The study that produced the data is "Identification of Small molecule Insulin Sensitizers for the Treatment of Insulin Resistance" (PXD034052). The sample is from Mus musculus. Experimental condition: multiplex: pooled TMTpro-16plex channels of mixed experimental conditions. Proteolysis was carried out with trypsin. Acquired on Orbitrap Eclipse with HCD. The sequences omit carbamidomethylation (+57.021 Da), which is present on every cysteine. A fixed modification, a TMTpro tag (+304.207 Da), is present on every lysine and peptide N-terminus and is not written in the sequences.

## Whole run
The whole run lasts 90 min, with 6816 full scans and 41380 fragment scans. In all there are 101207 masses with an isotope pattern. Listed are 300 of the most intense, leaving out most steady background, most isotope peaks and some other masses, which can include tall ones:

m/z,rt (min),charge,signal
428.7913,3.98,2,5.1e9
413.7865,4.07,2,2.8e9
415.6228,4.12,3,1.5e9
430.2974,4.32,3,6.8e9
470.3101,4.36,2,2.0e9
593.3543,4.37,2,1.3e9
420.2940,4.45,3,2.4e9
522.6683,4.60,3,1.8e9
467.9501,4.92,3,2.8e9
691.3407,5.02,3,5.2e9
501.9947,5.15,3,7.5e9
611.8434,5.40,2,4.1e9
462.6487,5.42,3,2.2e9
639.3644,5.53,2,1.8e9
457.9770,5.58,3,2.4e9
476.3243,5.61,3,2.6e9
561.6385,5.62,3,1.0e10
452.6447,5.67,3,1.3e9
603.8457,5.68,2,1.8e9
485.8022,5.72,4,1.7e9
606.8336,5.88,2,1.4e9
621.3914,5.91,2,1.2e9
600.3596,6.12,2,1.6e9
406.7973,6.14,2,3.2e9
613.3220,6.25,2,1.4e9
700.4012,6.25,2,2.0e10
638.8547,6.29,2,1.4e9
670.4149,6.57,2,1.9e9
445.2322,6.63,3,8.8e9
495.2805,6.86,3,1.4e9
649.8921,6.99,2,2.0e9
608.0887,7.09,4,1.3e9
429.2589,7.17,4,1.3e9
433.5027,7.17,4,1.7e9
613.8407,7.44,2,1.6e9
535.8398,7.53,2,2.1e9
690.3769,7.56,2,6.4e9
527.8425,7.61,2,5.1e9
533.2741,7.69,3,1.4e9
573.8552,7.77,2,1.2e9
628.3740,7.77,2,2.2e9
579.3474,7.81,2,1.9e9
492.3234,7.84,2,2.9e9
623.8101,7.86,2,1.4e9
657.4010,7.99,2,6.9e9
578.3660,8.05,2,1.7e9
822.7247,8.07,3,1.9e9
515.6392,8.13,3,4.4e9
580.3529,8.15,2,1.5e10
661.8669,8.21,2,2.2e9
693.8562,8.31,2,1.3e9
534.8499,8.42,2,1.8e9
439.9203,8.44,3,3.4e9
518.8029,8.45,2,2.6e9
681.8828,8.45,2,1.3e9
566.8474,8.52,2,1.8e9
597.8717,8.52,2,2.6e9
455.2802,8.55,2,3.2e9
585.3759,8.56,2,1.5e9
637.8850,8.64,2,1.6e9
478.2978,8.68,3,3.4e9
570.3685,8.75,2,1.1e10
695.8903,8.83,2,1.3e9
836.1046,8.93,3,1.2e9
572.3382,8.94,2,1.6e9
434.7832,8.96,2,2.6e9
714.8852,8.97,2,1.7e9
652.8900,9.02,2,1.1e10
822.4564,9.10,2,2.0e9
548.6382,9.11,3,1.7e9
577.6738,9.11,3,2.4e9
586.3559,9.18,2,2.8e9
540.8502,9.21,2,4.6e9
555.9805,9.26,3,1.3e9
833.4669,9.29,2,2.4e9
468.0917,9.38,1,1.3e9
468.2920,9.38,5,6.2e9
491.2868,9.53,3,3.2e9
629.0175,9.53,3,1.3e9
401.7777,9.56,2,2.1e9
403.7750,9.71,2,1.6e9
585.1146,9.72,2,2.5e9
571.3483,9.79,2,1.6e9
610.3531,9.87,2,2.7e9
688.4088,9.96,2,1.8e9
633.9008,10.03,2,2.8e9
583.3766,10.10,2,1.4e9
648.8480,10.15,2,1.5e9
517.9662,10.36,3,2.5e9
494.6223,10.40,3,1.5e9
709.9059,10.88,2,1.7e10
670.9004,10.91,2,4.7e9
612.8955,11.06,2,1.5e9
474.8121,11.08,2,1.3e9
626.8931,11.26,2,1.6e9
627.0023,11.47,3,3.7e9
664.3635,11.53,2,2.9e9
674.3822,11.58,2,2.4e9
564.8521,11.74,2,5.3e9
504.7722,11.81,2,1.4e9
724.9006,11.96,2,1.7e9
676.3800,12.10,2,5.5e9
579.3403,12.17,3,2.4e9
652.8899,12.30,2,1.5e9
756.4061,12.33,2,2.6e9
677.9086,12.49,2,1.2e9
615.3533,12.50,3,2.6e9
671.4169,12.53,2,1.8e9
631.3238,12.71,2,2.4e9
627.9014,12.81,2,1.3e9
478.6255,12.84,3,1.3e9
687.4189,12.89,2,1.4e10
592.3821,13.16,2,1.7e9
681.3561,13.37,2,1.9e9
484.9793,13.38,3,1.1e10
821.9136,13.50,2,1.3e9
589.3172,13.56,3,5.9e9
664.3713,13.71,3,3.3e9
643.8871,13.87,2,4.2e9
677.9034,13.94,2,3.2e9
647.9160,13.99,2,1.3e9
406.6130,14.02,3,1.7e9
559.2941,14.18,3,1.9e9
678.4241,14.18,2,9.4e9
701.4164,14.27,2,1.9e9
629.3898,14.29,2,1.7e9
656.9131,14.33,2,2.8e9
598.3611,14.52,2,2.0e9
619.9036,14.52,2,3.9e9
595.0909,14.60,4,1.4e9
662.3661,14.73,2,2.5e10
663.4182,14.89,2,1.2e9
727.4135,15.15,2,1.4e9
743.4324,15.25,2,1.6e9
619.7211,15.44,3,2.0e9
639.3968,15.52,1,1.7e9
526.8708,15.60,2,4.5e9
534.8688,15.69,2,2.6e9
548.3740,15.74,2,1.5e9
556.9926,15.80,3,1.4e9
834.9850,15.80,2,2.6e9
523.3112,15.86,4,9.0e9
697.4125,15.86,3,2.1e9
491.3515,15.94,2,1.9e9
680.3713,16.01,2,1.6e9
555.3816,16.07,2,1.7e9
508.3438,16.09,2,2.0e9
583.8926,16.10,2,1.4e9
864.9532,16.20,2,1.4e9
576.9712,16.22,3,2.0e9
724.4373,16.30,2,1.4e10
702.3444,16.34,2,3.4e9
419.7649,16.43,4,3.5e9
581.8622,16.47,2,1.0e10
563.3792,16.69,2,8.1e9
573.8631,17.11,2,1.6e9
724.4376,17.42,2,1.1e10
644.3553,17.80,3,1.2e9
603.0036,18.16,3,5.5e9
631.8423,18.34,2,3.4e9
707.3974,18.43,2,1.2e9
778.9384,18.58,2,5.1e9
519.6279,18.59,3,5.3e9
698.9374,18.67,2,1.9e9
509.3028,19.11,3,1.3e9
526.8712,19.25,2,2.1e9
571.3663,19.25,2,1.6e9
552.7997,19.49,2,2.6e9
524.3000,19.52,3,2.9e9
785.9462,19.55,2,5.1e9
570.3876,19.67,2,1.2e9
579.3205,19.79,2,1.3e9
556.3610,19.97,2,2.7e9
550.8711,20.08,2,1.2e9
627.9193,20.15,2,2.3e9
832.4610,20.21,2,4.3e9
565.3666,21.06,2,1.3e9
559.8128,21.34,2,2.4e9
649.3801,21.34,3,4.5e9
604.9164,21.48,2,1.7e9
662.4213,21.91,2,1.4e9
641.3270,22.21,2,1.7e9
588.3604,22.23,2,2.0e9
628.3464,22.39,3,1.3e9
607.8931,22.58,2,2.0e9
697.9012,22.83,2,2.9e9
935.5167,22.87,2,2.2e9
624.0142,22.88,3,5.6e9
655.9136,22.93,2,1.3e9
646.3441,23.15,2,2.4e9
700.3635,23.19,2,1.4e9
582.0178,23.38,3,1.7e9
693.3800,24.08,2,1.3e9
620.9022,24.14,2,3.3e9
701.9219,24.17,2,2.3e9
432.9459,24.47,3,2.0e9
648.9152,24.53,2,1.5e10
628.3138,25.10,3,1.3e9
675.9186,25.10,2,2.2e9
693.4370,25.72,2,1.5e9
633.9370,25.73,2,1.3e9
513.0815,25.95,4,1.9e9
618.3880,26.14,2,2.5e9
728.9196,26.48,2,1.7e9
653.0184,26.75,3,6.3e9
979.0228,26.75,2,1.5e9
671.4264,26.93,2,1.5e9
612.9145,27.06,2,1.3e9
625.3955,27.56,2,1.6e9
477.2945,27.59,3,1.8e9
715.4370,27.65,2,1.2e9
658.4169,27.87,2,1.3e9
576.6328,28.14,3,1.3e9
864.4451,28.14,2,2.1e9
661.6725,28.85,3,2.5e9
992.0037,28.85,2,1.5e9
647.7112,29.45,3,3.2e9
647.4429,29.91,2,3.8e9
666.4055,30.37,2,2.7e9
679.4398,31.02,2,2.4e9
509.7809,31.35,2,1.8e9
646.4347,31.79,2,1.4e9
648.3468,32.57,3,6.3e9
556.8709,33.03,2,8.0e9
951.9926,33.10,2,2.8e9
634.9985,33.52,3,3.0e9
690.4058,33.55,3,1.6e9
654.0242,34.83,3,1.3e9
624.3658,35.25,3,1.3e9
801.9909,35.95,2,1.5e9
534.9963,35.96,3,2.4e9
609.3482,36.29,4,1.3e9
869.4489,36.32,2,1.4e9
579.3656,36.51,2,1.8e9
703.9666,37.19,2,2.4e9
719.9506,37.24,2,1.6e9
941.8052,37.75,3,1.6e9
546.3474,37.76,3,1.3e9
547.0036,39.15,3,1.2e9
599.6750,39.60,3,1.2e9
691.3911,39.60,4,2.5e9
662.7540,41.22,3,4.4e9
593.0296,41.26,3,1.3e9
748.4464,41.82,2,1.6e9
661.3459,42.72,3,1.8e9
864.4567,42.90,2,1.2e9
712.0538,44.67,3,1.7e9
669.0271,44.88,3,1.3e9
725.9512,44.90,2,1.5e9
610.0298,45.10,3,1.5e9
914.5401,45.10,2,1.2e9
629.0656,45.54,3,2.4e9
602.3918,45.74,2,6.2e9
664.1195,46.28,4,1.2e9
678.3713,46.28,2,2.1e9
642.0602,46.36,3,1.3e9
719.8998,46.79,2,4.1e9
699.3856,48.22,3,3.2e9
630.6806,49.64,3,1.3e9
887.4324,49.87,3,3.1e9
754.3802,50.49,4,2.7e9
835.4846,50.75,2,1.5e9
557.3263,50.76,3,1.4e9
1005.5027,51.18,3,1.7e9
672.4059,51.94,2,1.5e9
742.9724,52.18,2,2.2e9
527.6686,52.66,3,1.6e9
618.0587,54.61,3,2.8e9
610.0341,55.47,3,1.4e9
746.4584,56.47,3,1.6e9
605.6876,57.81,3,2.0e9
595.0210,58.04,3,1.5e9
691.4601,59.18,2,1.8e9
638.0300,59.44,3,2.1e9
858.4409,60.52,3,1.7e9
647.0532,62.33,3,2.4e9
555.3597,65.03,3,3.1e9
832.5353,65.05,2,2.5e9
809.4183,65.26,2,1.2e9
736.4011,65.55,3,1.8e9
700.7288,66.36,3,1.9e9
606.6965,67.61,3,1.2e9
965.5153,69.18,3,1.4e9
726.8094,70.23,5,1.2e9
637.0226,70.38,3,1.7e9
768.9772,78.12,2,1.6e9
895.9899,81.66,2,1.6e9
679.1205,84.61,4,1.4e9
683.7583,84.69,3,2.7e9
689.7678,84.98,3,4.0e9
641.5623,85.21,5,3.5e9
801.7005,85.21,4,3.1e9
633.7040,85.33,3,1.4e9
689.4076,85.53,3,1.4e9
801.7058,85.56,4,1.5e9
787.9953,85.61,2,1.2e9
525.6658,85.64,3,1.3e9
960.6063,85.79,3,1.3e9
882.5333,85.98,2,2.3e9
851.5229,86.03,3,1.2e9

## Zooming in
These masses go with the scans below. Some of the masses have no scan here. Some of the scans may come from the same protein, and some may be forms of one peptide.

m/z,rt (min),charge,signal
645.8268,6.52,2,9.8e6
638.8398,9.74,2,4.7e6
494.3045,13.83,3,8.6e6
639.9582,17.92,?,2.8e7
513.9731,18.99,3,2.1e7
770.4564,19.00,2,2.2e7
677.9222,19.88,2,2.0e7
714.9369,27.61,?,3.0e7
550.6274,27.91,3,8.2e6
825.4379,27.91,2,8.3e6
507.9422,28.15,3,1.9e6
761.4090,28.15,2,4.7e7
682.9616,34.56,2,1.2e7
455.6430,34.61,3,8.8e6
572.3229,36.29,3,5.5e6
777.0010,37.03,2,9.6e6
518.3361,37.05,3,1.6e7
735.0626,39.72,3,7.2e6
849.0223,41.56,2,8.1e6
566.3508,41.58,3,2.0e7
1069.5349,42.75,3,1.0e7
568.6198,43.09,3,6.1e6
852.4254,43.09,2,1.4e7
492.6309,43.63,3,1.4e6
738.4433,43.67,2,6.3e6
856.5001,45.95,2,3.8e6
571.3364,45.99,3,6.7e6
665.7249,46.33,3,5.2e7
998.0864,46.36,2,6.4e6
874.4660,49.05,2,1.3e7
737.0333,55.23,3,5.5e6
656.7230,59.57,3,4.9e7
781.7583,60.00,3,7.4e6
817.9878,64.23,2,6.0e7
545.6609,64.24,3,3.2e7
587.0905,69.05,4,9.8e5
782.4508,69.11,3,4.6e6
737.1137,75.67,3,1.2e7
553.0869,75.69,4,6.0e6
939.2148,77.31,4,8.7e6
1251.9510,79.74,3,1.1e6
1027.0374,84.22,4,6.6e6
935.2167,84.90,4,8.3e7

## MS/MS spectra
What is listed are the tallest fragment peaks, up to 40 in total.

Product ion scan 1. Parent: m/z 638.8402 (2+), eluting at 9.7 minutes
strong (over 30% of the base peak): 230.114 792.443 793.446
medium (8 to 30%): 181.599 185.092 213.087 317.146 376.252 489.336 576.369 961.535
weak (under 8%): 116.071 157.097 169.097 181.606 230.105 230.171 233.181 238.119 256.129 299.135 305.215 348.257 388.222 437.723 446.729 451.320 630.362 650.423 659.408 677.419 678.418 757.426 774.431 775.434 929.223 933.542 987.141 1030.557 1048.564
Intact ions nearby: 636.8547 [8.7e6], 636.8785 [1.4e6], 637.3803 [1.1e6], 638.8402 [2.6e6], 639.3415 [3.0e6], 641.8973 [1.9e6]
Best hit: ALSTDPASPN (99%)
Source protein: Talin-1 (Tln1, P26039)
Assigned peaks:
| m/z | ion |
|---|---|
| 157.097 | int(SP-CO) |
| 169.097 | int(PA) |
| 185.092 | int(SP) |
| 213.087 | y2-NH3 |
| 230.114 | y2 |
| 238.119 | int(PAS-H2O) |
| 256.129 | int(PAS) |
| 299.135 | y3-H2O |
| 305.215 | intact tag |
| 317.146 | y3 |
| 348.257 | a1 |
| 376.252 | b1 |
| 489.336 | b2 |
| 576.369 | b3 |
| 659.408 | b4-H2O |
| 677.419 | b4 |
| 774.431 | b5-H2O |
| 792.443 | b5 |

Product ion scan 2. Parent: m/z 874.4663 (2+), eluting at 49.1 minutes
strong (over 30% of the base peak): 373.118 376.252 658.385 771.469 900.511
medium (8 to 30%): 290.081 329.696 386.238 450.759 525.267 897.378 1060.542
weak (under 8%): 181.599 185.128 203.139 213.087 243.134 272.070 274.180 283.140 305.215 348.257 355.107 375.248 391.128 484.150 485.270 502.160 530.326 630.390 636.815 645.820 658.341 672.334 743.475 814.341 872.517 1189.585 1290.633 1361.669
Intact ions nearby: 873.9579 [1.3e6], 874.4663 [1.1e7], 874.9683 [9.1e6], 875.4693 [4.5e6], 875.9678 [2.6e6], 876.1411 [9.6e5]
Best hit: APGQLECETAIAAL (99%)
Source protein: Talin-1 (Tln1, P26039)
Assigned peaks:
| m/z | ion |
|---|---|
| 185.128 | y2-H2O |
| 203.139 | y2 |
| 243.134 | int(LE) |
| 272.070 | int(EC-H2O) |
| 274.180 | y3 |
| 283.140 | int(PGQ) |
| 290.081 | int(EC) |
| 305.215 | intact tag |
| 348.257 | a1 |
| 373.118 | int(CET-H2O) |
| 376.252 | b1 |
| 391.128 | int(CET) |
| 525.267 | int(PGQLE) |
| 530.326 | b3 |
| 630.390 | a4 |
| 658.385 | b4 |
| 743.475 | a5 |
| 771.469 | b5 |
| 872.517 | a6 |
| 900.511 | b6 |
| 1060.542 | b7 |
| 1189.585 | b8 |
| 1290.633 | b9 |
| 1361.669 | b10 |

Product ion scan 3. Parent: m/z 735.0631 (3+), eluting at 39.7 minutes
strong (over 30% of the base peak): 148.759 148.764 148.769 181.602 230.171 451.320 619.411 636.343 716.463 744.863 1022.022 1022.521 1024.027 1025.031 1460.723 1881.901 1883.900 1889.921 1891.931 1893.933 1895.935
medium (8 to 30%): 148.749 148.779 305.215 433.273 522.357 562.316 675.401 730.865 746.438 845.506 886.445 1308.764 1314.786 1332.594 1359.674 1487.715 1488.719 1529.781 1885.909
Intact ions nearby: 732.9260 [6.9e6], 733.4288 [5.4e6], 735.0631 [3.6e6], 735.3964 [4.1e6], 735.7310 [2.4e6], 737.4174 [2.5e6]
Best hit: QELAVFCSPEPPAK + a sodium ion in place of a proton (+21.982 Da) (site open) (90%)
Source protein: Talin-1 (Tln1, P26039)
Assigned peaks:
| m/z | ion |
|---|---|
| 305.215 | intact tag |
| 433.273 | b1 |
| 451.320 | y1 |
| 522.357 | y2 |
| 562.316 | b2 |
| 619.411 | y3 |
| 675.401 | b3 |
| 716.463 | y4 |
| 746.438 | b4 |
| 845.506 | b5 |
| 1487.715 | b10 |
| 1488.719 | b10 13C |

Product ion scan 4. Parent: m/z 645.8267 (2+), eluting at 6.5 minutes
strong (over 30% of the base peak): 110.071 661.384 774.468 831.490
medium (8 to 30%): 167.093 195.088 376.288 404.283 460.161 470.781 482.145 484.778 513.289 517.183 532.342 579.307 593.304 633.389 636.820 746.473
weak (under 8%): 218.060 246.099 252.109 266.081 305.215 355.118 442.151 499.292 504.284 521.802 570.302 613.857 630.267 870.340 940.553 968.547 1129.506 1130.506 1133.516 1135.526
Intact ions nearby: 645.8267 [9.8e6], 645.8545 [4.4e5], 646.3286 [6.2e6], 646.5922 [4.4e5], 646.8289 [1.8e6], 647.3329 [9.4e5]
Best hit: VQELGHGCS (99%)
Source protein: Talin-1 (Tln1, P26039)
Assigned peaks:
| m/z | ion |
|---|---|
| 110.071 | imm(H) |
| 167.093 | int(GH-CO) |
| 195.088 | int(GH) |
| 218.060 | int(GC) |
| 252.109 | int(GHG) |
| 266.081 | y2 |
| 305.215 | intact tag |
| 355.118 | int(HGC) |
| 376.288 | a1 |
| 404.283 | b1 |
| 442.151 | y4-H2O |
| 460.161 | y4 |
| 484.778 | b6²⁺ |
| 504.284 | b7-H2O²⁺ |
| 513.289 | b7²⁺ |
| 517.183 | y5 |
| 532.342 | b2 |
| 593.304 | b8²⁺ |
| 630.267 | y6 |
| 633.389 | a3 |
| 636.820 | precursor-H2O²⁺ |
| 661.384 | b3 |
| 746.473 | a4 |
| 774.468 | b4 |
| 831.490 | b5 |
| 870.340 | y8-NH3 |
| 940.553 | a6 |
| 968.547 | b6 |

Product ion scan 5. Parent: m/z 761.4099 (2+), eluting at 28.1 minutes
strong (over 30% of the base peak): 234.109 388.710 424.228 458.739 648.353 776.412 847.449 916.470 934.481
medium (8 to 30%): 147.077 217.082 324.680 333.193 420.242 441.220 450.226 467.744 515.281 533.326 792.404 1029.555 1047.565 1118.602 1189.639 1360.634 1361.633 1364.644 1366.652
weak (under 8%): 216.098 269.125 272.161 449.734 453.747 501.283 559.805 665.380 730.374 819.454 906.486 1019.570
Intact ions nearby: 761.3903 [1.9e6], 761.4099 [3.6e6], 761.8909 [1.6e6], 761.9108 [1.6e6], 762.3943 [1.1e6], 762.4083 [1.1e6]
Best hit: DLDQASLAAVSQ (99%)
Source protein: Talin-1 (Tln1, P26039)
Assigned peaks:
| m/z | ion |
|---|---|
| 147.077 | y1 |
| 216.098 | y2-H2O |
| 217.082 | y2-NH3 |
| 234.109 | y2 |
| 272.161 | int(ASL) |
| 420.242 | b1 |
| 533.326 | b2 |
| 648.353 | b3 |
| 776.412 | b4 |
| 819.454 | a5 |
| 847.449 | b5 |
| 906.486 | a6 |
| 916.470 | b6-H2O |
| 934.481 | b6 |
| 1019.570 | a7 |
| 1029.555 | b7-H2O |
| 1047.565 | b7 |
| 1118.602 | b8 |
| 1189.639 | b9 |

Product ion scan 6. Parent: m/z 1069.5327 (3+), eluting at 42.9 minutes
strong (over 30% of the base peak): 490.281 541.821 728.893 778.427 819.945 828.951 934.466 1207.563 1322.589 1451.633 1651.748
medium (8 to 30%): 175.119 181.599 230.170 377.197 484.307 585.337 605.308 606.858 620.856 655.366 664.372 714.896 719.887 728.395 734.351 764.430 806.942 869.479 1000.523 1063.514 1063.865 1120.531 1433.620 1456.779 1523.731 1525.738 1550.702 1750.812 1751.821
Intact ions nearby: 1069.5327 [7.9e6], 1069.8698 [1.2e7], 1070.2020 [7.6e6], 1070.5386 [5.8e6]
Best hit: KTEDSASEVTVEDSGESLEDLMAR (99%)
Source protein: Ubiquitin-like modifier-activating enzyme 5 (Uba5, Q8VE47)
Assigned peaks:
| m/z | ion |
|---|---|
| 175.119 | y1 |
| 377.197 | y3 |
| 484.307 | b3²⁺ |
| 490.281 | y4 |
| 541.821 | b4²⁺ |
| 585.337 | b5²⁺ |
| 605.308 | y5 |
| 620.856 | b6²⁺ |
| 655.366 | b7-H2O²⁺ |
| 664.372 | b7²⁺ |
| 719.887 | b8-H2O²⁺ |
| 728.893 | b8²⁺ |
| 734.351 | y6 |
| 778.427 | b9²⁺ |
| 819.945 | b10-H2O²⁺ |
| 828.951 | b10²⁺ |
| 869.479 | b11-H2O²⁺ |
| 934.466 | y8 |
| 1000.523 | b13²⁺ |
| 1063.514 | y9 |
| 1063.865 | precursor-NH3³⁺ |
| 1120.531 | y10 |
| 1207.563 | y11 |
| 1322.589 | y12 |
| 1433.620 | y13-H2O |
| 1451.633 | y13 |
| 1456.779 | b8 |
| 1550.702 | y14 |
| 1651.748 | y15 |
| 1750.812 | y16 |
| 1751.821 | y16 13C |

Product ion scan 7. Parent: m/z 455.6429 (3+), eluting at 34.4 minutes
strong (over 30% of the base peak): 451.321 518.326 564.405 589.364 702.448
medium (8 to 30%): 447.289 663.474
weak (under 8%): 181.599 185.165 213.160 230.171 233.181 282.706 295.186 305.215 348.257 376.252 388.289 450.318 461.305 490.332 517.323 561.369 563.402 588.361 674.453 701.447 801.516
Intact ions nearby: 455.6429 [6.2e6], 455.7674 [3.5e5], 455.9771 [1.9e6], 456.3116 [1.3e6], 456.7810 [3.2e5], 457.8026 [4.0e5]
Best hit: AAAALVLK (99%)
Source protein: Talin-1 (Tln1, P26039)
Assigned peaks:
| m/z | ion |
|---|---|
| 185.165 | int(LV-CO) |
| 213.160 | int(LV) |
| 282.706 | y2²⁺ |
| 305.215 | intact tag |
| 348.257 | a1 |
| 376.252 | b1 |
| 447.289 | b2 |
| 451.321 | y1 |
| 490.332 | a3 |
| 518.326 | b3 |
| 561.369 | a4 |
| 564.405 | y2 |
| 589.364 | b4 |
| 663.474 | y3 |
| 674.453 | a5 |
| 702.448 | b5 |
| 801.516 | b6 |

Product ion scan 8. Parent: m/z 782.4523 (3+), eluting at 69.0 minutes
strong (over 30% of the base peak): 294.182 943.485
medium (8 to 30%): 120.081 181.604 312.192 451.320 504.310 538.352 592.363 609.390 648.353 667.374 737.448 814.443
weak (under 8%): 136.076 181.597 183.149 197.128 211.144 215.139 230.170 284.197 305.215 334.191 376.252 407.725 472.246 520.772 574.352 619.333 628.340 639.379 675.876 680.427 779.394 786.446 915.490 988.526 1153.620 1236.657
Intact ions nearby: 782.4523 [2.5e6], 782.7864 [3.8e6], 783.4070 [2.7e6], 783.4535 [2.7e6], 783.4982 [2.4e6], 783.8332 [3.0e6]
Best hit: AQYFEPLTLAAVGAASK (99%)
Source protein: Talin-1 (Tln1, P26039)
Assigned peaks:
| m/z | ion |
|---|---|
| 120.081 | imm(F) |
| 136.076 | imm(Y) |
| 183.149 | int(PL-CO) |
| 197.128 | int(LT-H2O) |
| 211.144 | int(PL) |
| 215.139 | int(LT) |
| 294.182 | int(PLT-H2O) |
| 305.215 | intact tag |
| 312.192 | int(PLT) |
| 376.252 | b1 |
| 451.320 | y1 |
| 504.310 | b2 |
| 538.352 | y2 |
| 592.363 | y3-NH3 |
| 609.390 | y3 |
| 639.379 | a3 |
| 667.374 | b3 |
| 680.427 | y4 |
| 737.448 | y5 |
| 786.446 | a4 |
| 814.443 | b4 |
| 915.490 | a5 |
| 943.485 | b5 |
| 1153.620 | b7 |
| 1236.657 | b8-H2O |

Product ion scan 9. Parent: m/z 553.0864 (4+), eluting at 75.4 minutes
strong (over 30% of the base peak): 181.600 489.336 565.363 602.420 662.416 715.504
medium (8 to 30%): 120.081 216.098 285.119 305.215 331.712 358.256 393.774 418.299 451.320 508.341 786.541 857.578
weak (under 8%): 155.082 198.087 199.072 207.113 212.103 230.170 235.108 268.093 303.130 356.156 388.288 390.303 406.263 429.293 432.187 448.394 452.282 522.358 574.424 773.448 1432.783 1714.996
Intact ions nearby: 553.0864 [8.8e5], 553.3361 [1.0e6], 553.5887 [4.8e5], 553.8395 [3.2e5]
Best hit: LALIAASQSFLQPGGK (99%)
Source protein: Talin-1 (Tln1, P26039)
Assigned peaks:
| m/z | ion |
|---|---|
| 120.081 | imm(F) |
| 155.082 | int(PG) |
| 198.087 | int(SQ-H2O) |
| 207.113 | int(SF-CO) |
| 212.103 | int(PGG) |
| 216.098 | int(SQ) |
| 235.108 | int(SF) |
| 285.119 | int(SQS-H2O) |
| 303.130 | int(SQS) |
| 305.215 | intact tag |
| 331.712 | y4²⁺ |
| 390.303 | a1 |
| 418.299 | b1 |
| 451.320 | y1 |
| 452.282 | y6²⁺ |
| 489.336 | b2 |
| 508.341 | y2 |
| 565.363 | y3 |
| 574.424 | a3 |
| 602.420 | b3 |
| 662.416 | y4 |
| 715.504 | b4 |
| 773.448 | y5-NH3 |
| 786.541 | b5 |
| 857.578 | b6 |

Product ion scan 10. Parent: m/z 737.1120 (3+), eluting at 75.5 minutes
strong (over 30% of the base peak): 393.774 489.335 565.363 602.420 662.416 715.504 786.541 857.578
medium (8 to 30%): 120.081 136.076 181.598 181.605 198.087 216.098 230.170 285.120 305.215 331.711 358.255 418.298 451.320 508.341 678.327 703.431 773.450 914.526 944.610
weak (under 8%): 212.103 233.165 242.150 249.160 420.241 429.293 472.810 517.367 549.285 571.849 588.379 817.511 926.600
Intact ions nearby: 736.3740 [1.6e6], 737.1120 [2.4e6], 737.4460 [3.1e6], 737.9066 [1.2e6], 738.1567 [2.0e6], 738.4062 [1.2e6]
The same neutral mass as scan 9, at another charge and at about the same time. Shared peaks include that scan's b4, b5, b6, y1, y2, y3, y4 and y4²⁺.
Best hit: LALIAASQSFLQPGGK (99%)
Source protein: Talin-1 (Tln1, P26039)
Assigned peaks:
| m/z | ion |
|---|---|
| 120.081 | imm(F) |
| 198.087 | int(SQ-H2O) |
| 212.103 | int(PGG) |
| 216.098 | int(SQ) |
| 242.150 | int(LQ) |
| 305.215 | intact tag |
| 331.711 | y4²⁺ |
| 418.298 | b1 |
| 451.320 | y1 |
| 489.335 | b2 |
| 508.341 | y2 |
| 565.363 | y3 |
| 602.420 | b3 |
| 662.416 | y4 |
| 715.504 | b4 |
| 773.450 | y5-NH3 |
| 786.541 | b5 |
| 857.578 | b6 |
| 926.600 | b7-H2O |
| 944.610 | b7 |

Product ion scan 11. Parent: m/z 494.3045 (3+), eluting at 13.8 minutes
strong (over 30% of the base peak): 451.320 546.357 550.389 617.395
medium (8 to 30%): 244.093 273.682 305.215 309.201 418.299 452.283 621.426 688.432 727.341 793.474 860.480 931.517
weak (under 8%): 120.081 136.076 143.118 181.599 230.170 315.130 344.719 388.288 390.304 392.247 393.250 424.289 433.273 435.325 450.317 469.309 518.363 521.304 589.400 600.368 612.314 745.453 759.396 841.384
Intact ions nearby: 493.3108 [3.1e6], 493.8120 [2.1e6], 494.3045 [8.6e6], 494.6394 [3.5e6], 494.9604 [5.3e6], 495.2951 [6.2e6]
Best hit: LQAAGN(+0.98)AVK (99%)
Source protein: Talin-1 (Tln1, P26039)
Assigned peaks:
| m/z | ion |
|---|---|
| 244.093 | int(AGN(+0.98)) |
| 305.215 | intact tag |
| 315.130 | int(AAGN(+0.98)) |
| 390.304 | a1 |
| 418.299 | b1 |
| 451.320 | y1 |
| 518.363 | a2 |
| 546.357 | b2 |
| 550.389 | y2 |
| 589.400 | a3 |
| 600.368 | b3-NH3 |
| 617.395 | b3 |
| 621.426 | y3 |
| 688.432 | b4 |
| 745.453 | b5 |
| 793.474 | y5 |
| 860.480 | b6 |
| 931.517 | b7 |

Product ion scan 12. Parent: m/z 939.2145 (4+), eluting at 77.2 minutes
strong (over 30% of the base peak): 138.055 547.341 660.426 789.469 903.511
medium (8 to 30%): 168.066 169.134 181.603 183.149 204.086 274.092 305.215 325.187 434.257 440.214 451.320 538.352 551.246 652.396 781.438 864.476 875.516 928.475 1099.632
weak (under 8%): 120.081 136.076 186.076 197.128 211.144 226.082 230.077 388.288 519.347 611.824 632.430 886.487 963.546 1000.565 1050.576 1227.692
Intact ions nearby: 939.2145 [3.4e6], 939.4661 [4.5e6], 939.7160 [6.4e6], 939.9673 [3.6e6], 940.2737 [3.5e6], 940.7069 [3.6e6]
Best hit: ELLENPVQPINDMSYFGCLDSVM(+15.99)ENSK (95%)
Source protein: Talin-1 (Tln1, P26039)
Assigned peaks:
| m/z | ion |
|---|---|
| 120.081 | imm(F) |
| 136.076 | imm(Y) |
| 169.134 | int(PV-CO) |
| 183.149 | int(PI-CO) |
| 197.128 | int(PV) |
| 211.144 | int(PI) |
| 230.077 | int(ND) |
| 305.215 | intact tag |
| 325.187 | int(PVQ) |
| 434.257 | b1 |
| 440.214 | int(ENPV) |
| 451.320 | y1 |
| 519.347 | a2 |
| 538.352 | y2 |
| 547.341 | b2 |
| 632.430 | a3 |
| 652.396 | y3 |
| 660.426 | b3 |
| 781.438 | y4 |
| 789.469 | b4 |
| 864.476 | y5-CH4SO |
| 875.516 | a5 |
| 886.487 | b5-NH3 |
| 903.511 | b5 |
| 928.475 | y5 |
| 963.546 | y6-CH4SO |
| 1000.565 | b6 |
| 1050.576 | y7-CH4SO |
| 1099.632 | b7 |
| 1227.692 | b8 |

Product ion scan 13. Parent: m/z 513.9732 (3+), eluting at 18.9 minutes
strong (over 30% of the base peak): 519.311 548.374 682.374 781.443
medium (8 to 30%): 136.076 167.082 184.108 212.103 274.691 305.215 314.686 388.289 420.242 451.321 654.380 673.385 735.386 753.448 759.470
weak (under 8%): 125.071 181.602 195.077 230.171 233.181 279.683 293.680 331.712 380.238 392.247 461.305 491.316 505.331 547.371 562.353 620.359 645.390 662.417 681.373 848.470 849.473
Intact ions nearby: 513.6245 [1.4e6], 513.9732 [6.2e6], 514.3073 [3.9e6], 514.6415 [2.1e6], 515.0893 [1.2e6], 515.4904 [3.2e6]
Best hit: DVYVPNPK (99%)
Source protein: Large ribosomal subunit protein bL27m (Mrpl27, Q99N92)
Assigned peaks:
| m/z | ion |
|---|---|
| 136.076 | imm(Y) |
| 184.108 | int(PN-CO) |
| 212.103 | int(PN) |
| 274.691 | y2²⁺ |
| 305.215 | intact tag |
| 331.712 | y3²⁺ |
| 380.238 | y4²⁺ |
| 392.247 | a1 |
| 420.242 | b1 |
| 451.321 | y1 |
| 491.316 | a2 |
| 519.311 | b2 |
| 548.374 | y2 |
| 645.390 | y3-NH3 |
| 654.380 | a3 |
| 662.417 | y3 |
| 682.374 | b3 |
| 753.448 | a4 |
| 759.470 | y4 |
| 781.443 | b4 |

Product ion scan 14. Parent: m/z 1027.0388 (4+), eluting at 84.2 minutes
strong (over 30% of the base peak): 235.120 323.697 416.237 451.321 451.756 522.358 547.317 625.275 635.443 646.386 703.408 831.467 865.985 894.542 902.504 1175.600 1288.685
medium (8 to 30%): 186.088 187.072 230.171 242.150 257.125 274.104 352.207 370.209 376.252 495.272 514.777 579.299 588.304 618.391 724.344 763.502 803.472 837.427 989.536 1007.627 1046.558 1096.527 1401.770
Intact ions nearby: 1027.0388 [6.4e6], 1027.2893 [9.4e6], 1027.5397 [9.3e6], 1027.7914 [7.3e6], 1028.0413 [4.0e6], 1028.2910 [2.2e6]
Best hit: AGNVGQASGELLQQIGESDTDPHFQDVLMQLAK (99%)
Source protein: Talin-1 (Tln1, P26039)
Assigned peaks:
| m/z | ion |
|---|---|
| 186.088 | int(GQ) |
| 187.072 | int(GE) |
| 235.120 | int(PH) |
| 242.150 | int(LQ) |
| 257.125 | int(QQ) |
| 274.104 | int(SGE) |
| 370.209 | int(LQQ) |
| 376.252 | b1 |
| 451.321 | y1 |
| 522.358 | y2 |
| 547.317 | b3 |
| 618.391 | a4 |
| 625.275 | int(PHFQD) |
| 635.443 | y3 |
| 646.386 | b4 |
| 703.408 | b5 |
| 724.344 | int(PHFQDV) |
| 763.502 | y4 |
| 803.472 | a6 |
| 831.467 | b6 |
| 865.985 | y12²⁺ |
| 894.542 | y5 |
| 902.504 | b7 |
| 989.536 | b8 |
| 1007.627 | y6 |
| 1046.558 | b9 |
| 1175.600 | b10 |
| 1288.685 | b11 |
| 1401.770 | b12 |

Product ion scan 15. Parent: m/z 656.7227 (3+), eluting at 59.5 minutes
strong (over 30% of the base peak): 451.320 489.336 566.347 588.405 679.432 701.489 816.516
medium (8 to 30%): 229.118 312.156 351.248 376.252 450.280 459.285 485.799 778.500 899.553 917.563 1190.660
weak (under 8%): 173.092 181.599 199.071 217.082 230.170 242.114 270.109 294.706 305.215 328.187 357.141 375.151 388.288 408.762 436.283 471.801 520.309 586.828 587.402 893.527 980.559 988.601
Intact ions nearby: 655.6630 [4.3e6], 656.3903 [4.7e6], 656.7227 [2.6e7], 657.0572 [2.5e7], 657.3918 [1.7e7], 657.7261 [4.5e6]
Best hit: AIVLDTASDVLDK (99%)
Source protein: Talin-1 (Tln1, P26039)
Assigned peaks:
| m/z | ion |
|---|---|
| 173.092 | int(TA) |
| 199.071 | int(DT-H2O) |
| 217.082 | int(DT) |
| 229.118 | int(LD) |
| 305.215 | intact tag |
| 328.187 | int(VLD) |
| 375.151 | int(DTAS) |
| 376.252 | b1 |
| 451.320 | y1 |
| 489.336 | b2 |
| 566.347 | y2 |
| 588.405 | b3 |
| 679.432 | y3 |
| 701.489 | b4 |
| 778.500 | y4 |
| 816.516 | b5 |
| 893.527 | y5 |
| 899.553 | b6-H2O |
| 917.563 | b6 |
| 980.559 | y6 |
| 988.601 | b7 |
| 1190.660 | b9 |

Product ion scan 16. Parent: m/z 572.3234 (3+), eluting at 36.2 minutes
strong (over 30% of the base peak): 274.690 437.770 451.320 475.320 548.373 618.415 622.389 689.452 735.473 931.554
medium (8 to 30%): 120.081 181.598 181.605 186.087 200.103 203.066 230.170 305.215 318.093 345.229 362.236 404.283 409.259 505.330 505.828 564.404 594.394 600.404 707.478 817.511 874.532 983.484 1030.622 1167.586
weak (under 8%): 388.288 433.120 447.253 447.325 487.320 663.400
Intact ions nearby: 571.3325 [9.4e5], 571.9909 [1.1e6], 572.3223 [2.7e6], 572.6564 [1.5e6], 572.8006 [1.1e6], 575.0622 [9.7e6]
Best hit: GLFLSDDDPK (99%)
Source protein: Talin-1 (Tln1, P26039)
Assigned peaks:
| m/z | ion |
|---|---|
| 120.081 | imm(F) |
| 203.066 | int(SD) |
| 274.690 | y2²⁺ |
| 305.215 | intact tag |
| 318.093 | int(SDD) |
| 362.236 | b1 |
| 433.120 | int(SDDD) |
| 447.325 | a2 |
| 451.320 | y1 |
| 475.320 | b2 |
| 548.373 | y2 |
| 594.394 | a3 |
| 622.389 | b3 |
| 663.400 | y3 |
| 707.478 | a4 |
| 735.473 | b4 |
| 1167.586 | b8 |

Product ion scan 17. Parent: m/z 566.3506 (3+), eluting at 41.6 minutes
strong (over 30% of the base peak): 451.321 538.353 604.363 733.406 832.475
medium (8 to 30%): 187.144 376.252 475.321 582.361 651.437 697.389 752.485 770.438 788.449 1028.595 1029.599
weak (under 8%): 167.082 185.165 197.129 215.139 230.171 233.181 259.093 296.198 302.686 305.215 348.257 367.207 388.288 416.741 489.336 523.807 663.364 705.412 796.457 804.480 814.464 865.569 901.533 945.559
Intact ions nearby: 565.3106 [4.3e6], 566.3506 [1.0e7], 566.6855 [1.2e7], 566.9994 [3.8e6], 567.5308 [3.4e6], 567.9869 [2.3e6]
Best hit: AVEEVITISK (99%)
Source protein: Neurofilament medium polypeptide (Nefm, P08553)
Assigned peaks:
| m/z | ion |
|---|---|
| 187.144 | int(IT-CO) |
| 197.129 | int(IT-H2O) |
| 215.139 | int(IT) |
| 259.093 | int(EE) |
| 305.215 | intact tag |
| 348.257 | a1 |
| 376.252 | b1 |
| 451.321 | y1 |
| 475.321 | b2 |
| 538.353 | y2 |
| 604.363 | b3 |
| 651.437 | y3 |
| 705.412 | a4 |
| 733.406 | b4 |
| 752.485 | y4 |
| 804.480 | a5 |
| 814.464 | b5-H2O |
| 832.475 | b5 |
| 865.569 | y5 |
| 945.559 | b6 |
| 1028.595 | b7-H2O |
| 1029.599 | b7-H2O 13C |

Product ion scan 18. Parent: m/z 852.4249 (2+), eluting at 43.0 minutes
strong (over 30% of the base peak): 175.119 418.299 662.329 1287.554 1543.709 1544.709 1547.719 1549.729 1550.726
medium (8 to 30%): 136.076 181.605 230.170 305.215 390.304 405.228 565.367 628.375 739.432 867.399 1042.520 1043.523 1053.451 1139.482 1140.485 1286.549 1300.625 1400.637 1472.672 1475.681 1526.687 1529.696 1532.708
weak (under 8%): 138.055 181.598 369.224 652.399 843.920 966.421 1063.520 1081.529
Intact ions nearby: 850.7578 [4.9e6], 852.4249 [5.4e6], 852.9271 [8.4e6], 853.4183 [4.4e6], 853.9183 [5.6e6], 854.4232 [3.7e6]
Best hit: IFSSMGDAGEMVR (99%)
Source protein: Talin-1 (Tln1, P26039) (or a close relative)
Assigned peaks:
| m/z | ion |
|---|---|
| 175.119 | y1 |
| 305.215 | intact tag |
| 390.304 | a1 |
| 405.228 | y3 |
| 418.299 | b1 |
| 565.367 | b2 |
| 652.399 | b3 |
| 662.329 | y6 |
| 739.432 | b4 |
| 1042.520 | b7 |
| 1139.482 | y11 |
| 1286.549 | y12 |

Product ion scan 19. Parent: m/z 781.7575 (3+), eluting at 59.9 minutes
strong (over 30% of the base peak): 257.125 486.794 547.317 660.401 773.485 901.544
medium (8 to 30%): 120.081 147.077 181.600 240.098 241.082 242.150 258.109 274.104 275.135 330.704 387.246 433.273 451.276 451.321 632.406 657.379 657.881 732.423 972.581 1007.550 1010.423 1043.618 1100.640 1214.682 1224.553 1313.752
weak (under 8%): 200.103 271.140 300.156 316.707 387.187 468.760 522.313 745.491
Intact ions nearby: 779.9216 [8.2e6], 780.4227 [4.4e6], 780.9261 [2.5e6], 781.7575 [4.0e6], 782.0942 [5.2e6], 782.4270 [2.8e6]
Best hit: QNLLQAAGNVGQASGELLQQ (99%)
Source protein: Talin-1 (Tln1, P26039)
Assigned peaks:
| m/z | ion |
|---|---|
| 147.077 | y1 |
| 200.103 | int(QA) |
| 242.150 | int(LQ) |
| 257.125 | y2-H2O |
| 258.109 | y2-NH3 |
| 271.140 | int(QAA) |
| 274.104 | int(SGE) |
| 275.135 | y2 |
| 300.156 | int(GEL) |
| 387.187 | int(SGEL) |
| 433.273 | b1 |
| 547.317 | b2 |
| 632.406 | a3 |
| 660.401 | b3 |
| 745.491 | a4 |
| 773.485 | b4 |
| 901.544 | b5 |
| 972.581 | b6 |
| 1043.618 | b7 |
| 1100.640 | b8 |
| 1214.682 | b9 |
| 1313.752 | b10 |

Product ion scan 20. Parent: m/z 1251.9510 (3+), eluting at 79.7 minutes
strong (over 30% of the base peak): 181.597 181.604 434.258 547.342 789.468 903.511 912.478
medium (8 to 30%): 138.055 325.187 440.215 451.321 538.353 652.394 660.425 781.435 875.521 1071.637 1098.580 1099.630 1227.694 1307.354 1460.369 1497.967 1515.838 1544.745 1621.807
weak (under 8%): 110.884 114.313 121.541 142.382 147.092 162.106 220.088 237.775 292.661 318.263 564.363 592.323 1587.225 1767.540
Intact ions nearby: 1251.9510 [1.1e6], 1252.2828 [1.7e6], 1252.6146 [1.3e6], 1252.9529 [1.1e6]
Same neutral mass as scan 12, at another charge, but 3 min later. A modification may sit on another residue here, which would move the fragments between the two sites. Recurring here: that scan's b4, b5, b7, b8, y1, y2, y3 and y4.
Best hit: ELLENPVQPINDM(+15.99)SYFGCLDSVMENSK (99%)
Source protein: Talin-1 (Tln1, P26039)
Assigned peaks:
| m/z | ion |
|---|---|
| 325.187 | int(PVQ) |
| 434.258 | b1 |
| 440.215 | int(ENPV) |
| 451.321 | y1 |
| 538.353 | y2 |
| 547.342 | b2 |
| 652.394 | y3 |
| 660.425 | b3 |
| 781.435 | y4 |
| 789.468 | b4 |
| 875.521 | a5 |
| 903.511 | b5 |
| 912.478 | y5 |
| 1071.637 | a7 |
| 1098.580 | y7 |
| 1099.630 | b7 |
| 1227.694 | b8 |

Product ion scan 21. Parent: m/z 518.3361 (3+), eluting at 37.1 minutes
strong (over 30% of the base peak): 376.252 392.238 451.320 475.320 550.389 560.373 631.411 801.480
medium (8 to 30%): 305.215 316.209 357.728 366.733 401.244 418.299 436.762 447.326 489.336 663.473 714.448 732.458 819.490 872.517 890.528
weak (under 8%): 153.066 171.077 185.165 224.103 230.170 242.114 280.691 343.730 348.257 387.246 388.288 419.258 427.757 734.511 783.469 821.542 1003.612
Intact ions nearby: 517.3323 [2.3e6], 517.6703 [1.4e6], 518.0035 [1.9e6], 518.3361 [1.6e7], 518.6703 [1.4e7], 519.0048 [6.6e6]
Best hit: IAAATSALVK (99%)
Source protein: Talin-1 (Tln1, P26039) (or a close relative)
Assigned peaks:
| m/z | ion |
|---|---|
| 305.215 | intact tag |
| 418.299 | b1 |
| 451.320 | y1 |
| 489.336 | b2 |
| 550.389 | y2 |
| 560.373 | b3 |
| 631.411 | b4 |
| 663.473 | y3 |
| 714.448 | b5-H2O |
| 732.458 | b5 |
| 734.511 | y4 |
| 801.480 | b6-H2O |
| 819.490 | b6 |
| 821.542 | y5 |
| 872.517 | b7-H2O |
| 890.528 | b7 |
| 1003.612 | b8 |

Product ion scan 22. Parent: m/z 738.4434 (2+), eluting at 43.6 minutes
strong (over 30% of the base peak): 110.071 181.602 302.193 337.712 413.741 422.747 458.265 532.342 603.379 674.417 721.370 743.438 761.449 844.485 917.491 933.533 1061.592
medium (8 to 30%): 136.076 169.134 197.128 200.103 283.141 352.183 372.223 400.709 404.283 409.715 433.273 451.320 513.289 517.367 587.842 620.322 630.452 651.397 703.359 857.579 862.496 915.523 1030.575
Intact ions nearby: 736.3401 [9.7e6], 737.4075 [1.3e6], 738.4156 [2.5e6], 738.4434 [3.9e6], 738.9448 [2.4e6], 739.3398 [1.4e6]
Best hit: QVAASTAQLLVA (99%)
Source protein: Talin-1 (Tln1, P26039) (or a close relative)
Assigned peaks:
| m/z | ion |
|---|---|
| 433.273 | b1 |
| 532.342 | b2 |
| 603.379 | b3 |
| 674.417 | b4 |
| 743.438 | b5-H2O |
| 761.449 | b5 |
| 844.485 | b6-H2O |
| 862.496 | b6 |
| 915.523 | b7-H2O |
| 933.533 | b7 |
| 1061.592 | b8 |

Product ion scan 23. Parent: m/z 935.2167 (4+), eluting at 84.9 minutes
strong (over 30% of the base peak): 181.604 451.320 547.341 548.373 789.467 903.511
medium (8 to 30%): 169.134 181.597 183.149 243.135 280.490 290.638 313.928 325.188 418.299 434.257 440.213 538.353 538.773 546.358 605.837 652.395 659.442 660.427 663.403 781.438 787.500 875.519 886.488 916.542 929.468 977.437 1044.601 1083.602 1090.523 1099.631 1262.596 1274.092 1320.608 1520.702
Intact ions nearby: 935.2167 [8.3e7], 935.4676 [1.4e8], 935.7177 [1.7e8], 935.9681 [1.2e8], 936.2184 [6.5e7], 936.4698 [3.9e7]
Relative to scan 12, this peptide measures about 15.99 Da lighter. Recurring here: scan 12's b3, b4, b5, b7, y1, y2, y3 and y4.
Best hit: ELLENPVQPINDMSYFGCLDSVMENSK (90%)
Source protein: Talin-1 (Tln1, P26039)
Assigned peaks:
| m/z | ion |
|---|---|
| 325.188 | int(PVQ) |
| 434.257 | b1 |
| 440.213 | int(ENPV) |
| 451.320 | y1 |
| 538.353 | y2 |
| 547.341 | b2 |
| 652.395 | y3 |
| 660.427 | b3 |
| 781.438 | y4 |
| 789.467 | b4 |
| 875.519 | a5 |
| 886.488 | b5-NH3 |
| 903.511 | b5 |
| 1099.631 | b7 |

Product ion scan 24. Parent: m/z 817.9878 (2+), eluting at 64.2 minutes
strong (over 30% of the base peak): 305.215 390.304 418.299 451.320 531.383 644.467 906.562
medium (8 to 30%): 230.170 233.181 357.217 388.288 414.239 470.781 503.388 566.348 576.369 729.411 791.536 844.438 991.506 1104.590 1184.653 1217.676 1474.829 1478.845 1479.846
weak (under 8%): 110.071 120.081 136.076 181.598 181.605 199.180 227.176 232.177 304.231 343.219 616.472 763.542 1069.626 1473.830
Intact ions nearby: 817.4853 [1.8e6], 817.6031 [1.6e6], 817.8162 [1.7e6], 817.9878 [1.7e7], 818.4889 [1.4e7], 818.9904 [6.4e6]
Best hit: LLLFDYDK (99%)
Source protein: Ubiquitin-like modifier-activating enzyme 5 (Uba5, Q8VE47)
Assigned peaks:
| m/z | ion |
|---|---|
| 120.081 | imm(F) |
| 136.076 | imm(Y) |
| 199.180 | int(LL-CO) |
| 227.176 | int(LL) |
| 305.215 | intact tag |
| 390.304 | a1 |
| 418.299 | b1 |
| 451.320 | y1 |
| 503.388 | a2 |
| 531.383 | b2 |
| 566.348 | y2 |
| 616.472 | a3 |
| 644.467 | b3 |
| 729.411 | y3 |
| 763.542 | a4 |
| 791.536 | b4 |
| 844.438 | y4 |
| 906.562 | b5 |
| 991.506 | y5 |
| 1069.626 | b6 |
| 1104.590 | y6 |
| 1184.653 | b7 |
| 1217.676 | y7 |

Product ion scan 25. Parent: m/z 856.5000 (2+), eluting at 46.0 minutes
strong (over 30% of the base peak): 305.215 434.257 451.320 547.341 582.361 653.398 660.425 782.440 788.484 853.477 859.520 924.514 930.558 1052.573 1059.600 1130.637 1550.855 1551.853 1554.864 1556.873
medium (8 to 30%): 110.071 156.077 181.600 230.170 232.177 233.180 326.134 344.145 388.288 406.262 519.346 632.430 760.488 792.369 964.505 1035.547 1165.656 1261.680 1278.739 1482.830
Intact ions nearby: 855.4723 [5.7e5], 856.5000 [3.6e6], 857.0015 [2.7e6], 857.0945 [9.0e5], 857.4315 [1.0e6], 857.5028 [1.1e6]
Best hit: ELIQAAEAMK (99%)
Source protein: Talin-1 (Tln1, P26039) (or a close relative)
Assigned peaks:
| m/z | ion |
|---|---|
| 305.215 | intact tag |
| 406.262 | a1 |
| 434.257 | b1 |
| 451.320 | y1 |
| 519.346 | a2 |
| 547.341 | b2 |
| 582.361 | y2 |
| 632.430 | a3 |
| 653.398 | y3 |
| 660.425 | b3 |
| 760.488 | a4 |
| 782.440 | y4 |
| 788.484 | b4 |
| 853.477 | y5 |
| 859.520 | b5 |
| 924.514 | y6 |
| 930.558 | b6 |
| 1035.547 | y7-NH3 |
| 1052.573 | y7 |
| 1059.600 | b7 |
| 1130.637 | b8 |
| 1165.656 | y8 |
| 1261.680 | b9 |
| 1278.739 | y9 |

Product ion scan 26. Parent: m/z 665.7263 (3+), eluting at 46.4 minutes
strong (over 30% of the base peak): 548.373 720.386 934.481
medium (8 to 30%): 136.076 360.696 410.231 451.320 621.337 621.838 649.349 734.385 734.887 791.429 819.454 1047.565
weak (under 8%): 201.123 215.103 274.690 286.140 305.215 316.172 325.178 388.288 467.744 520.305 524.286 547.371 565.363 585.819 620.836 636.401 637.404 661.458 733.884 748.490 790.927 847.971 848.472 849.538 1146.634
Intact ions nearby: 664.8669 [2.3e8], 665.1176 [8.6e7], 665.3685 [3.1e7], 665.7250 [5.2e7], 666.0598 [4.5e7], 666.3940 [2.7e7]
Best hit: NTEAVDLVTSLPK (99%)
Source protein: Large ribosomal subunit protein bL27m (Mrpl27, Q99N92)
Assigned peaks:
| m/z | ion |
|---|---|
| 201.123 | int(VT) |
| 215.103 | int(VD) |
| 274.690 | y2²⁺ |
| 286.140 | int(AVD) |
| 305.215 | intact tag |
| 451.320 | y1 |
| 520.305 | b2 |
| 548.373 | y2 |
| 649.349 | b3 |
| 661.458 | y3 |
| 720.386 | b4 |
| 748.490 | y4 |
| 819.454 | b5 |
| 849.538 | y5 |
| 934.481 | b6 |
| 1047.565 | b7 |
| 1146.634 | b8 |

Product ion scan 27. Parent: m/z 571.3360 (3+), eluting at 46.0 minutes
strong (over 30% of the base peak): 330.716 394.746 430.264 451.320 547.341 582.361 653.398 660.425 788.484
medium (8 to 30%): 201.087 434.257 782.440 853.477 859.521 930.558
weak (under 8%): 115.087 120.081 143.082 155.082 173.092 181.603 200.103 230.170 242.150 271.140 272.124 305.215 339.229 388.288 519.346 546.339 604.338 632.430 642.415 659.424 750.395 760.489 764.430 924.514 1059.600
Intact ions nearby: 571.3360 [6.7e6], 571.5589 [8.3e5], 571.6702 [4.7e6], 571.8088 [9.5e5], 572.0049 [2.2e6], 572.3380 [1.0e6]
The same neutral mass as scan 25, at another charge and at about the same time. Recurring here: scan 25's b6, b7, y1, y2, y3, y4, y5 and y6.
Best hit: ELIQAAEAMK (99%)
Source protein: Talin-1 (Tln1, P26039) (or a close relative)
Assigned peaks:
| m/z | ion |
|---|---|
| 115.087 | int(AA-CO) |
| 143.082 | int(AA) |
| 173.092 | int(AE-CO) |
| 200.103 | int(QA) |
| 201.087 | int(AE) |
| 242.150 | int(IQ) |
| 271.140 | int(QAA) |
| 272.124 | int(AAE) |
| 305.215 | intact tag |
| 434.257 | b1 |
| 451.320 | y1 |
| 519.346 | a2 |
| 547.341 | b2 |
| 582.361 | y2 |
| 632.430 | a3 |
| 642.415 | b3-H2O |
| 653.398 | y3 |
| 660.425 | b3 |
| 760.489 | a4 |
| 764.430 | y4-H2O |
| 782.440 | y4 |
| 788.484 | b4 |
| 853.477 | y5 |
| 859.521 | b5 |
| 924.514 | y6 |
| 930.558 | b6 |
| 1059.600 | b7 |

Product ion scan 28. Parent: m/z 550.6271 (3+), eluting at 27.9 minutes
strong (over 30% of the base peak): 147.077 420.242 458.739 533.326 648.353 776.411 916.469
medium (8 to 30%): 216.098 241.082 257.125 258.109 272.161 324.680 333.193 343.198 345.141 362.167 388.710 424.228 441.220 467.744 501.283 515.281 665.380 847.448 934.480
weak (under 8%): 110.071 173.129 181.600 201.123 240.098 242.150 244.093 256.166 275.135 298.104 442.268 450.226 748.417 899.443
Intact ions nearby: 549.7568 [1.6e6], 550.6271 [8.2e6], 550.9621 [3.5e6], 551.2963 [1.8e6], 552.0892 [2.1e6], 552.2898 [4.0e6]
Compared with scan 5, this peptide measures about 128.05 Da heavier. Recurring here: that scan's b1, b2, b3, b4, b5, b6 and y1. Shifted by that mass: that scan's y2 to 362.167 (y3 here).
Best hit: DLDQASLAAVSQQ (99%)
Source protein: Talin-1 (Tln1, P26039)
Assigned peaks:
| m/z | ion |
|---|---|
| 147.077 | y1 |
| 173.129 | int(SL-CO) |
| 201.123 | int(SL) |
| 216.098 | int(SQ) |
| 242.150 | int(AAV) |
| 244.093 | int(DQ) |
| 256.166 | int(LAA) |
| 257.125 | y2-H2O |
| 258.109 | y2-NH3 |
| 272.161 | int(ASL) |
| 275.135 | y2 |
| 343.198 | int(ASLA) |
| 345.141 | y3-NH3 |
| 362.167 | y3 |
| 420.242 | b1 |
| 533.326 | b2 |
| 648.353 | b3 |
| 748.417 | a4 |
| 776.411 | b4 |
| 847.448 | b5 |
| 916.469 | b6-H2O |
| 934.480 | b6 |

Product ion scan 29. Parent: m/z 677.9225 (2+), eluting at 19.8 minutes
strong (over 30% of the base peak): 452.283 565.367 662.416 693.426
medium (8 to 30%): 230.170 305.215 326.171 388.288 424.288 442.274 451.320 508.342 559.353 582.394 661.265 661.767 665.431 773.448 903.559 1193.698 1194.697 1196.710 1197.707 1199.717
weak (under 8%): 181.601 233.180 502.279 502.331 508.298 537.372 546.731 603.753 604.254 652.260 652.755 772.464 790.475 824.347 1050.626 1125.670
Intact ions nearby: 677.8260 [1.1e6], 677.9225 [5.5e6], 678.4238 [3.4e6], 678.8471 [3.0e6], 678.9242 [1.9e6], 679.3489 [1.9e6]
Relative to scan 10, the neutral mass is about 854.48 Da lighter. Recurring here: that scan's y1, y2 and y4.
Best hit: FLQPGGK (99%)
Source protein: Talin-1 (Tln1, P26039)
Assigned peaks:
| m/z | ion |
|---|---|
| 305.215 | intact tag |
| 424.288 | a1 |
| 451.320 | y1 |
| 452.283 | b1 |
| 508.342 | y2 |
| 537.372 | a2 |
| 565.367 | b2 |
| 662.416 | y4 |
| 665.431 | a3 |
| 693.426 | b3 |
| 772.464 | b4-H2O |
| 773.448 | b4-NH3 |
| 790.475 | b4 |
| 903.559 | y6 |

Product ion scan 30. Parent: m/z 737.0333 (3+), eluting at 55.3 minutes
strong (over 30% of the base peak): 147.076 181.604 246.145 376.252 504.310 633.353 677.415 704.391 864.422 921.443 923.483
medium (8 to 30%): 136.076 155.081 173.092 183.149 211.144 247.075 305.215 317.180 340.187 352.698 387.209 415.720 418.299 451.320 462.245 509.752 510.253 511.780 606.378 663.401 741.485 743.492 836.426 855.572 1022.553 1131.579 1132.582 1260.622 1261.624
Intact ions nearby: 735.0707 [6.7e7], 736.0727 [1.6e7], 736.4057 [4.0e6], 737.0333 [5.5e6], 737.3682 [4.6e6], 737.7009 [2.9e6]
Best hit: AQEACGPLEMDSALSVVQ (99%)
Source protein: Talin-1 (Tln1, P26039)
Assigned peaks:
| m/z | ion |
|---|---|
| 147.076 | y1 |
| 155.081 | int(GP) |
| 183.149 | int(PL-CO) |
| 211.144 | int(PL) |
| 246.145 | y2 |
| 247.075 | int(MD) |
| 305.215 | intact tag |
| 340.187 | int(PLE) |
| 376.252 | b1 |
| 504.310 | b2 |
| 633.353 | b3 |
| 704.391 | b4 |
| 836.426 | a5 |
| 864.422 | b5 |
| 921.443 | b6 |
| 1131.579 | b8 |
| 1132.582 | b8 13C |
| 1260.622 | b9 |
| 1261.624 | b9 13C |

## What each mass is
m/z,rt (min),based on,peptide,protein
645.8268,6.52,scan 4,VQELGHGCS,Tln1
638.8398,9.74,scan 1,ALSTDPASPN,Tln1
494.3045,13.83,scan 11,LQAAGN(+0.98)AVK,Tln1
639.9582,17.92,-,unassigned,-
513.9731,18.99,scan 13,DVYVPNPK,Mrpl27
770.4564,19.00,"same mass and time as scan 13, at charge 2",DVYVPNPK,Mrpl27
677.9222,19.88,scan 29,FLQPGGK,Tln1
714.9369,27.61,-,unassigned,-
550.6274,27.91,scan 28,DLDQASLAAVSQQ,Tln1
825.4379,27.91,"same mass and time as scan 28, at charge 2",DLDQASLAAVSQQ,Tln1
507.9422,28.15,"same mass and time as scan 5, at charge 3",DLDQASLAAVSQ,Tln1
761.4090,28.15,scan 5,DLDQASLAAVSQ,Tln1
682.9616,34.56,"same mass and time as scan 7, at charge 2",AAAALVLK,Tln1
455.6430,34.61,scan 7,AAAALVLK,Tln1
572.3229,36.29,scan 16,GLFLSDDDPK,Tln1
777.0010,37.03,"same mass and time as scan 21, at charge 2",IAAATSALVK,Tln1 (or a close relative)
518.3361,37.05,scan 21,IAAATSALVK,Tln1 (or a close relative)
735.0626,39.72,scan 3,"QELAVFCSPEPPAK, carrying a sodium ion in place of a proton (+21.982 Da) at an undetermined site",Tln1
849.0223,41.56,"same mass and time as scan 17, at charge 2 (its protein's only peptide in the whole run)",AVEEVITISK,Nefm (rests on one peptide)
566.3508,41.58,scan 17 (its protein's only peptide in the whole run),AVEEVITISK,Nefm (rests on one peptide)
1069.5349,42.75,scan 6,KTEDSASEVTVEDSGESLEDLMAR,Uba5
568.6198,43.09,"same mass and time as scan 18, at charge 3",IFSSMGDAGEMVR,Tln1 (or a close relative)
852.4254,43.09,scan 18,IFSSMGDAGEMVR,Tln1 (or a close relative)
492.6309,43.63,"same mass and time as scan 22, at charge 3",QVAASTAQLLVA,Tln1 (or a close relative)
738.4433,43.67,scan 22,QVAASTAQLLVA,Tln1 (or a close relative)
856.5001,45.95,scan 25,ELIQAAEAMK,Tln1 (or a close relative)
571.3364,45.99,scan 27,ELIQAAEAMK,Tln1 (or a close relative)
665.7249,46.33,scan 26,NTEAVDLVTSLPK,Mrpl27
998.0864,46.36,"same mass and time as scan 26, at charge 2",NTEAVDLVTSLPK,Mrpl27
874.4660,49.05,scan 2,APGQLECETAIAAL,Tln1
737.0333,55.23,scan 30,AQEACGPLEMDSALSVVQ,Tln1
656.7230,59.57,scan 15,AIVLDTASDVLDK,Tln1
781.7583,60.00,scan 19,QNLLQAAGNVGQASGELLQQ,Tln1
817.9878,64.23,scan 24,LLLFDYDK,Uba5
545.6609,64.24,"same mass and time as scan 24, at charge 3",LLLFDYDK,Uba5
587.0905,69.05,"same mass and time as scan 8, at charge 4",AQYFEPLTLAAVGAASK,Tln1
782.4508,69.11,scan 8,AQYFEPLTLAAVGAASK,Tln1
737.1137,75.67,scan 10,LALIAASQSFLQPGGK,Tln1
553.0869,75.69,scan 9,LALIAASQSFLQPGGK,Tln1
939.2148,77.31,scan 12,ELLENPVQPINDMSYFGCLDSVM(+15.99)ENSK,Tln1
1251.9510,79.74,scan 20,ELLENPVQPINDM(+15.99)SYFGCLDSVMENSK,Tln1
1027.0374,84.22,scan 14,AGNVGQASGELLQQIGESDTDPHFQDVLMQLAK,Tln1
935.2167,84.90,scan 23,ELLENPVQPINDMSYFGCLDSVMENSK,Tln1

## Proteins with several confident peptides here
- Scans 1, 2, 3, 4, 5, 7, 8, 9, 10, 11, 12, 14, 15, 16, 18, 19, 20, 21, 22, 23, 25, 27, 28, 29 and 30: 21 peptides of Talin-1 (Tln1, P26039). These scans cover residues 48-57, 635-673, 678-685, 812-824, 984-999, 1041-1058, 1149-1161, 1321-1330, 1375-1401, 1655-1668, 1674-1686, 1735-1751, 1920-1928, 2155-2168, 2282-2291, 2352-2361, 2430-2441 and 2456-2464 of its 2541 residues. 4 of the peptides could also come from a close relative.
- Scans 6 and 24: 2 peptides of Ubiquitin-like modifier-activating enzyme 5 (Uba5, Q8VE47). These scans cover residues 98-105 and 376-399 of its 403 residues.
- Scans 13 and 26: 2 peptides of Large ribosomal subunit protein bL27m (Mrpl27, Q99N92). These scans cover residues 102-122 of its 148 residues.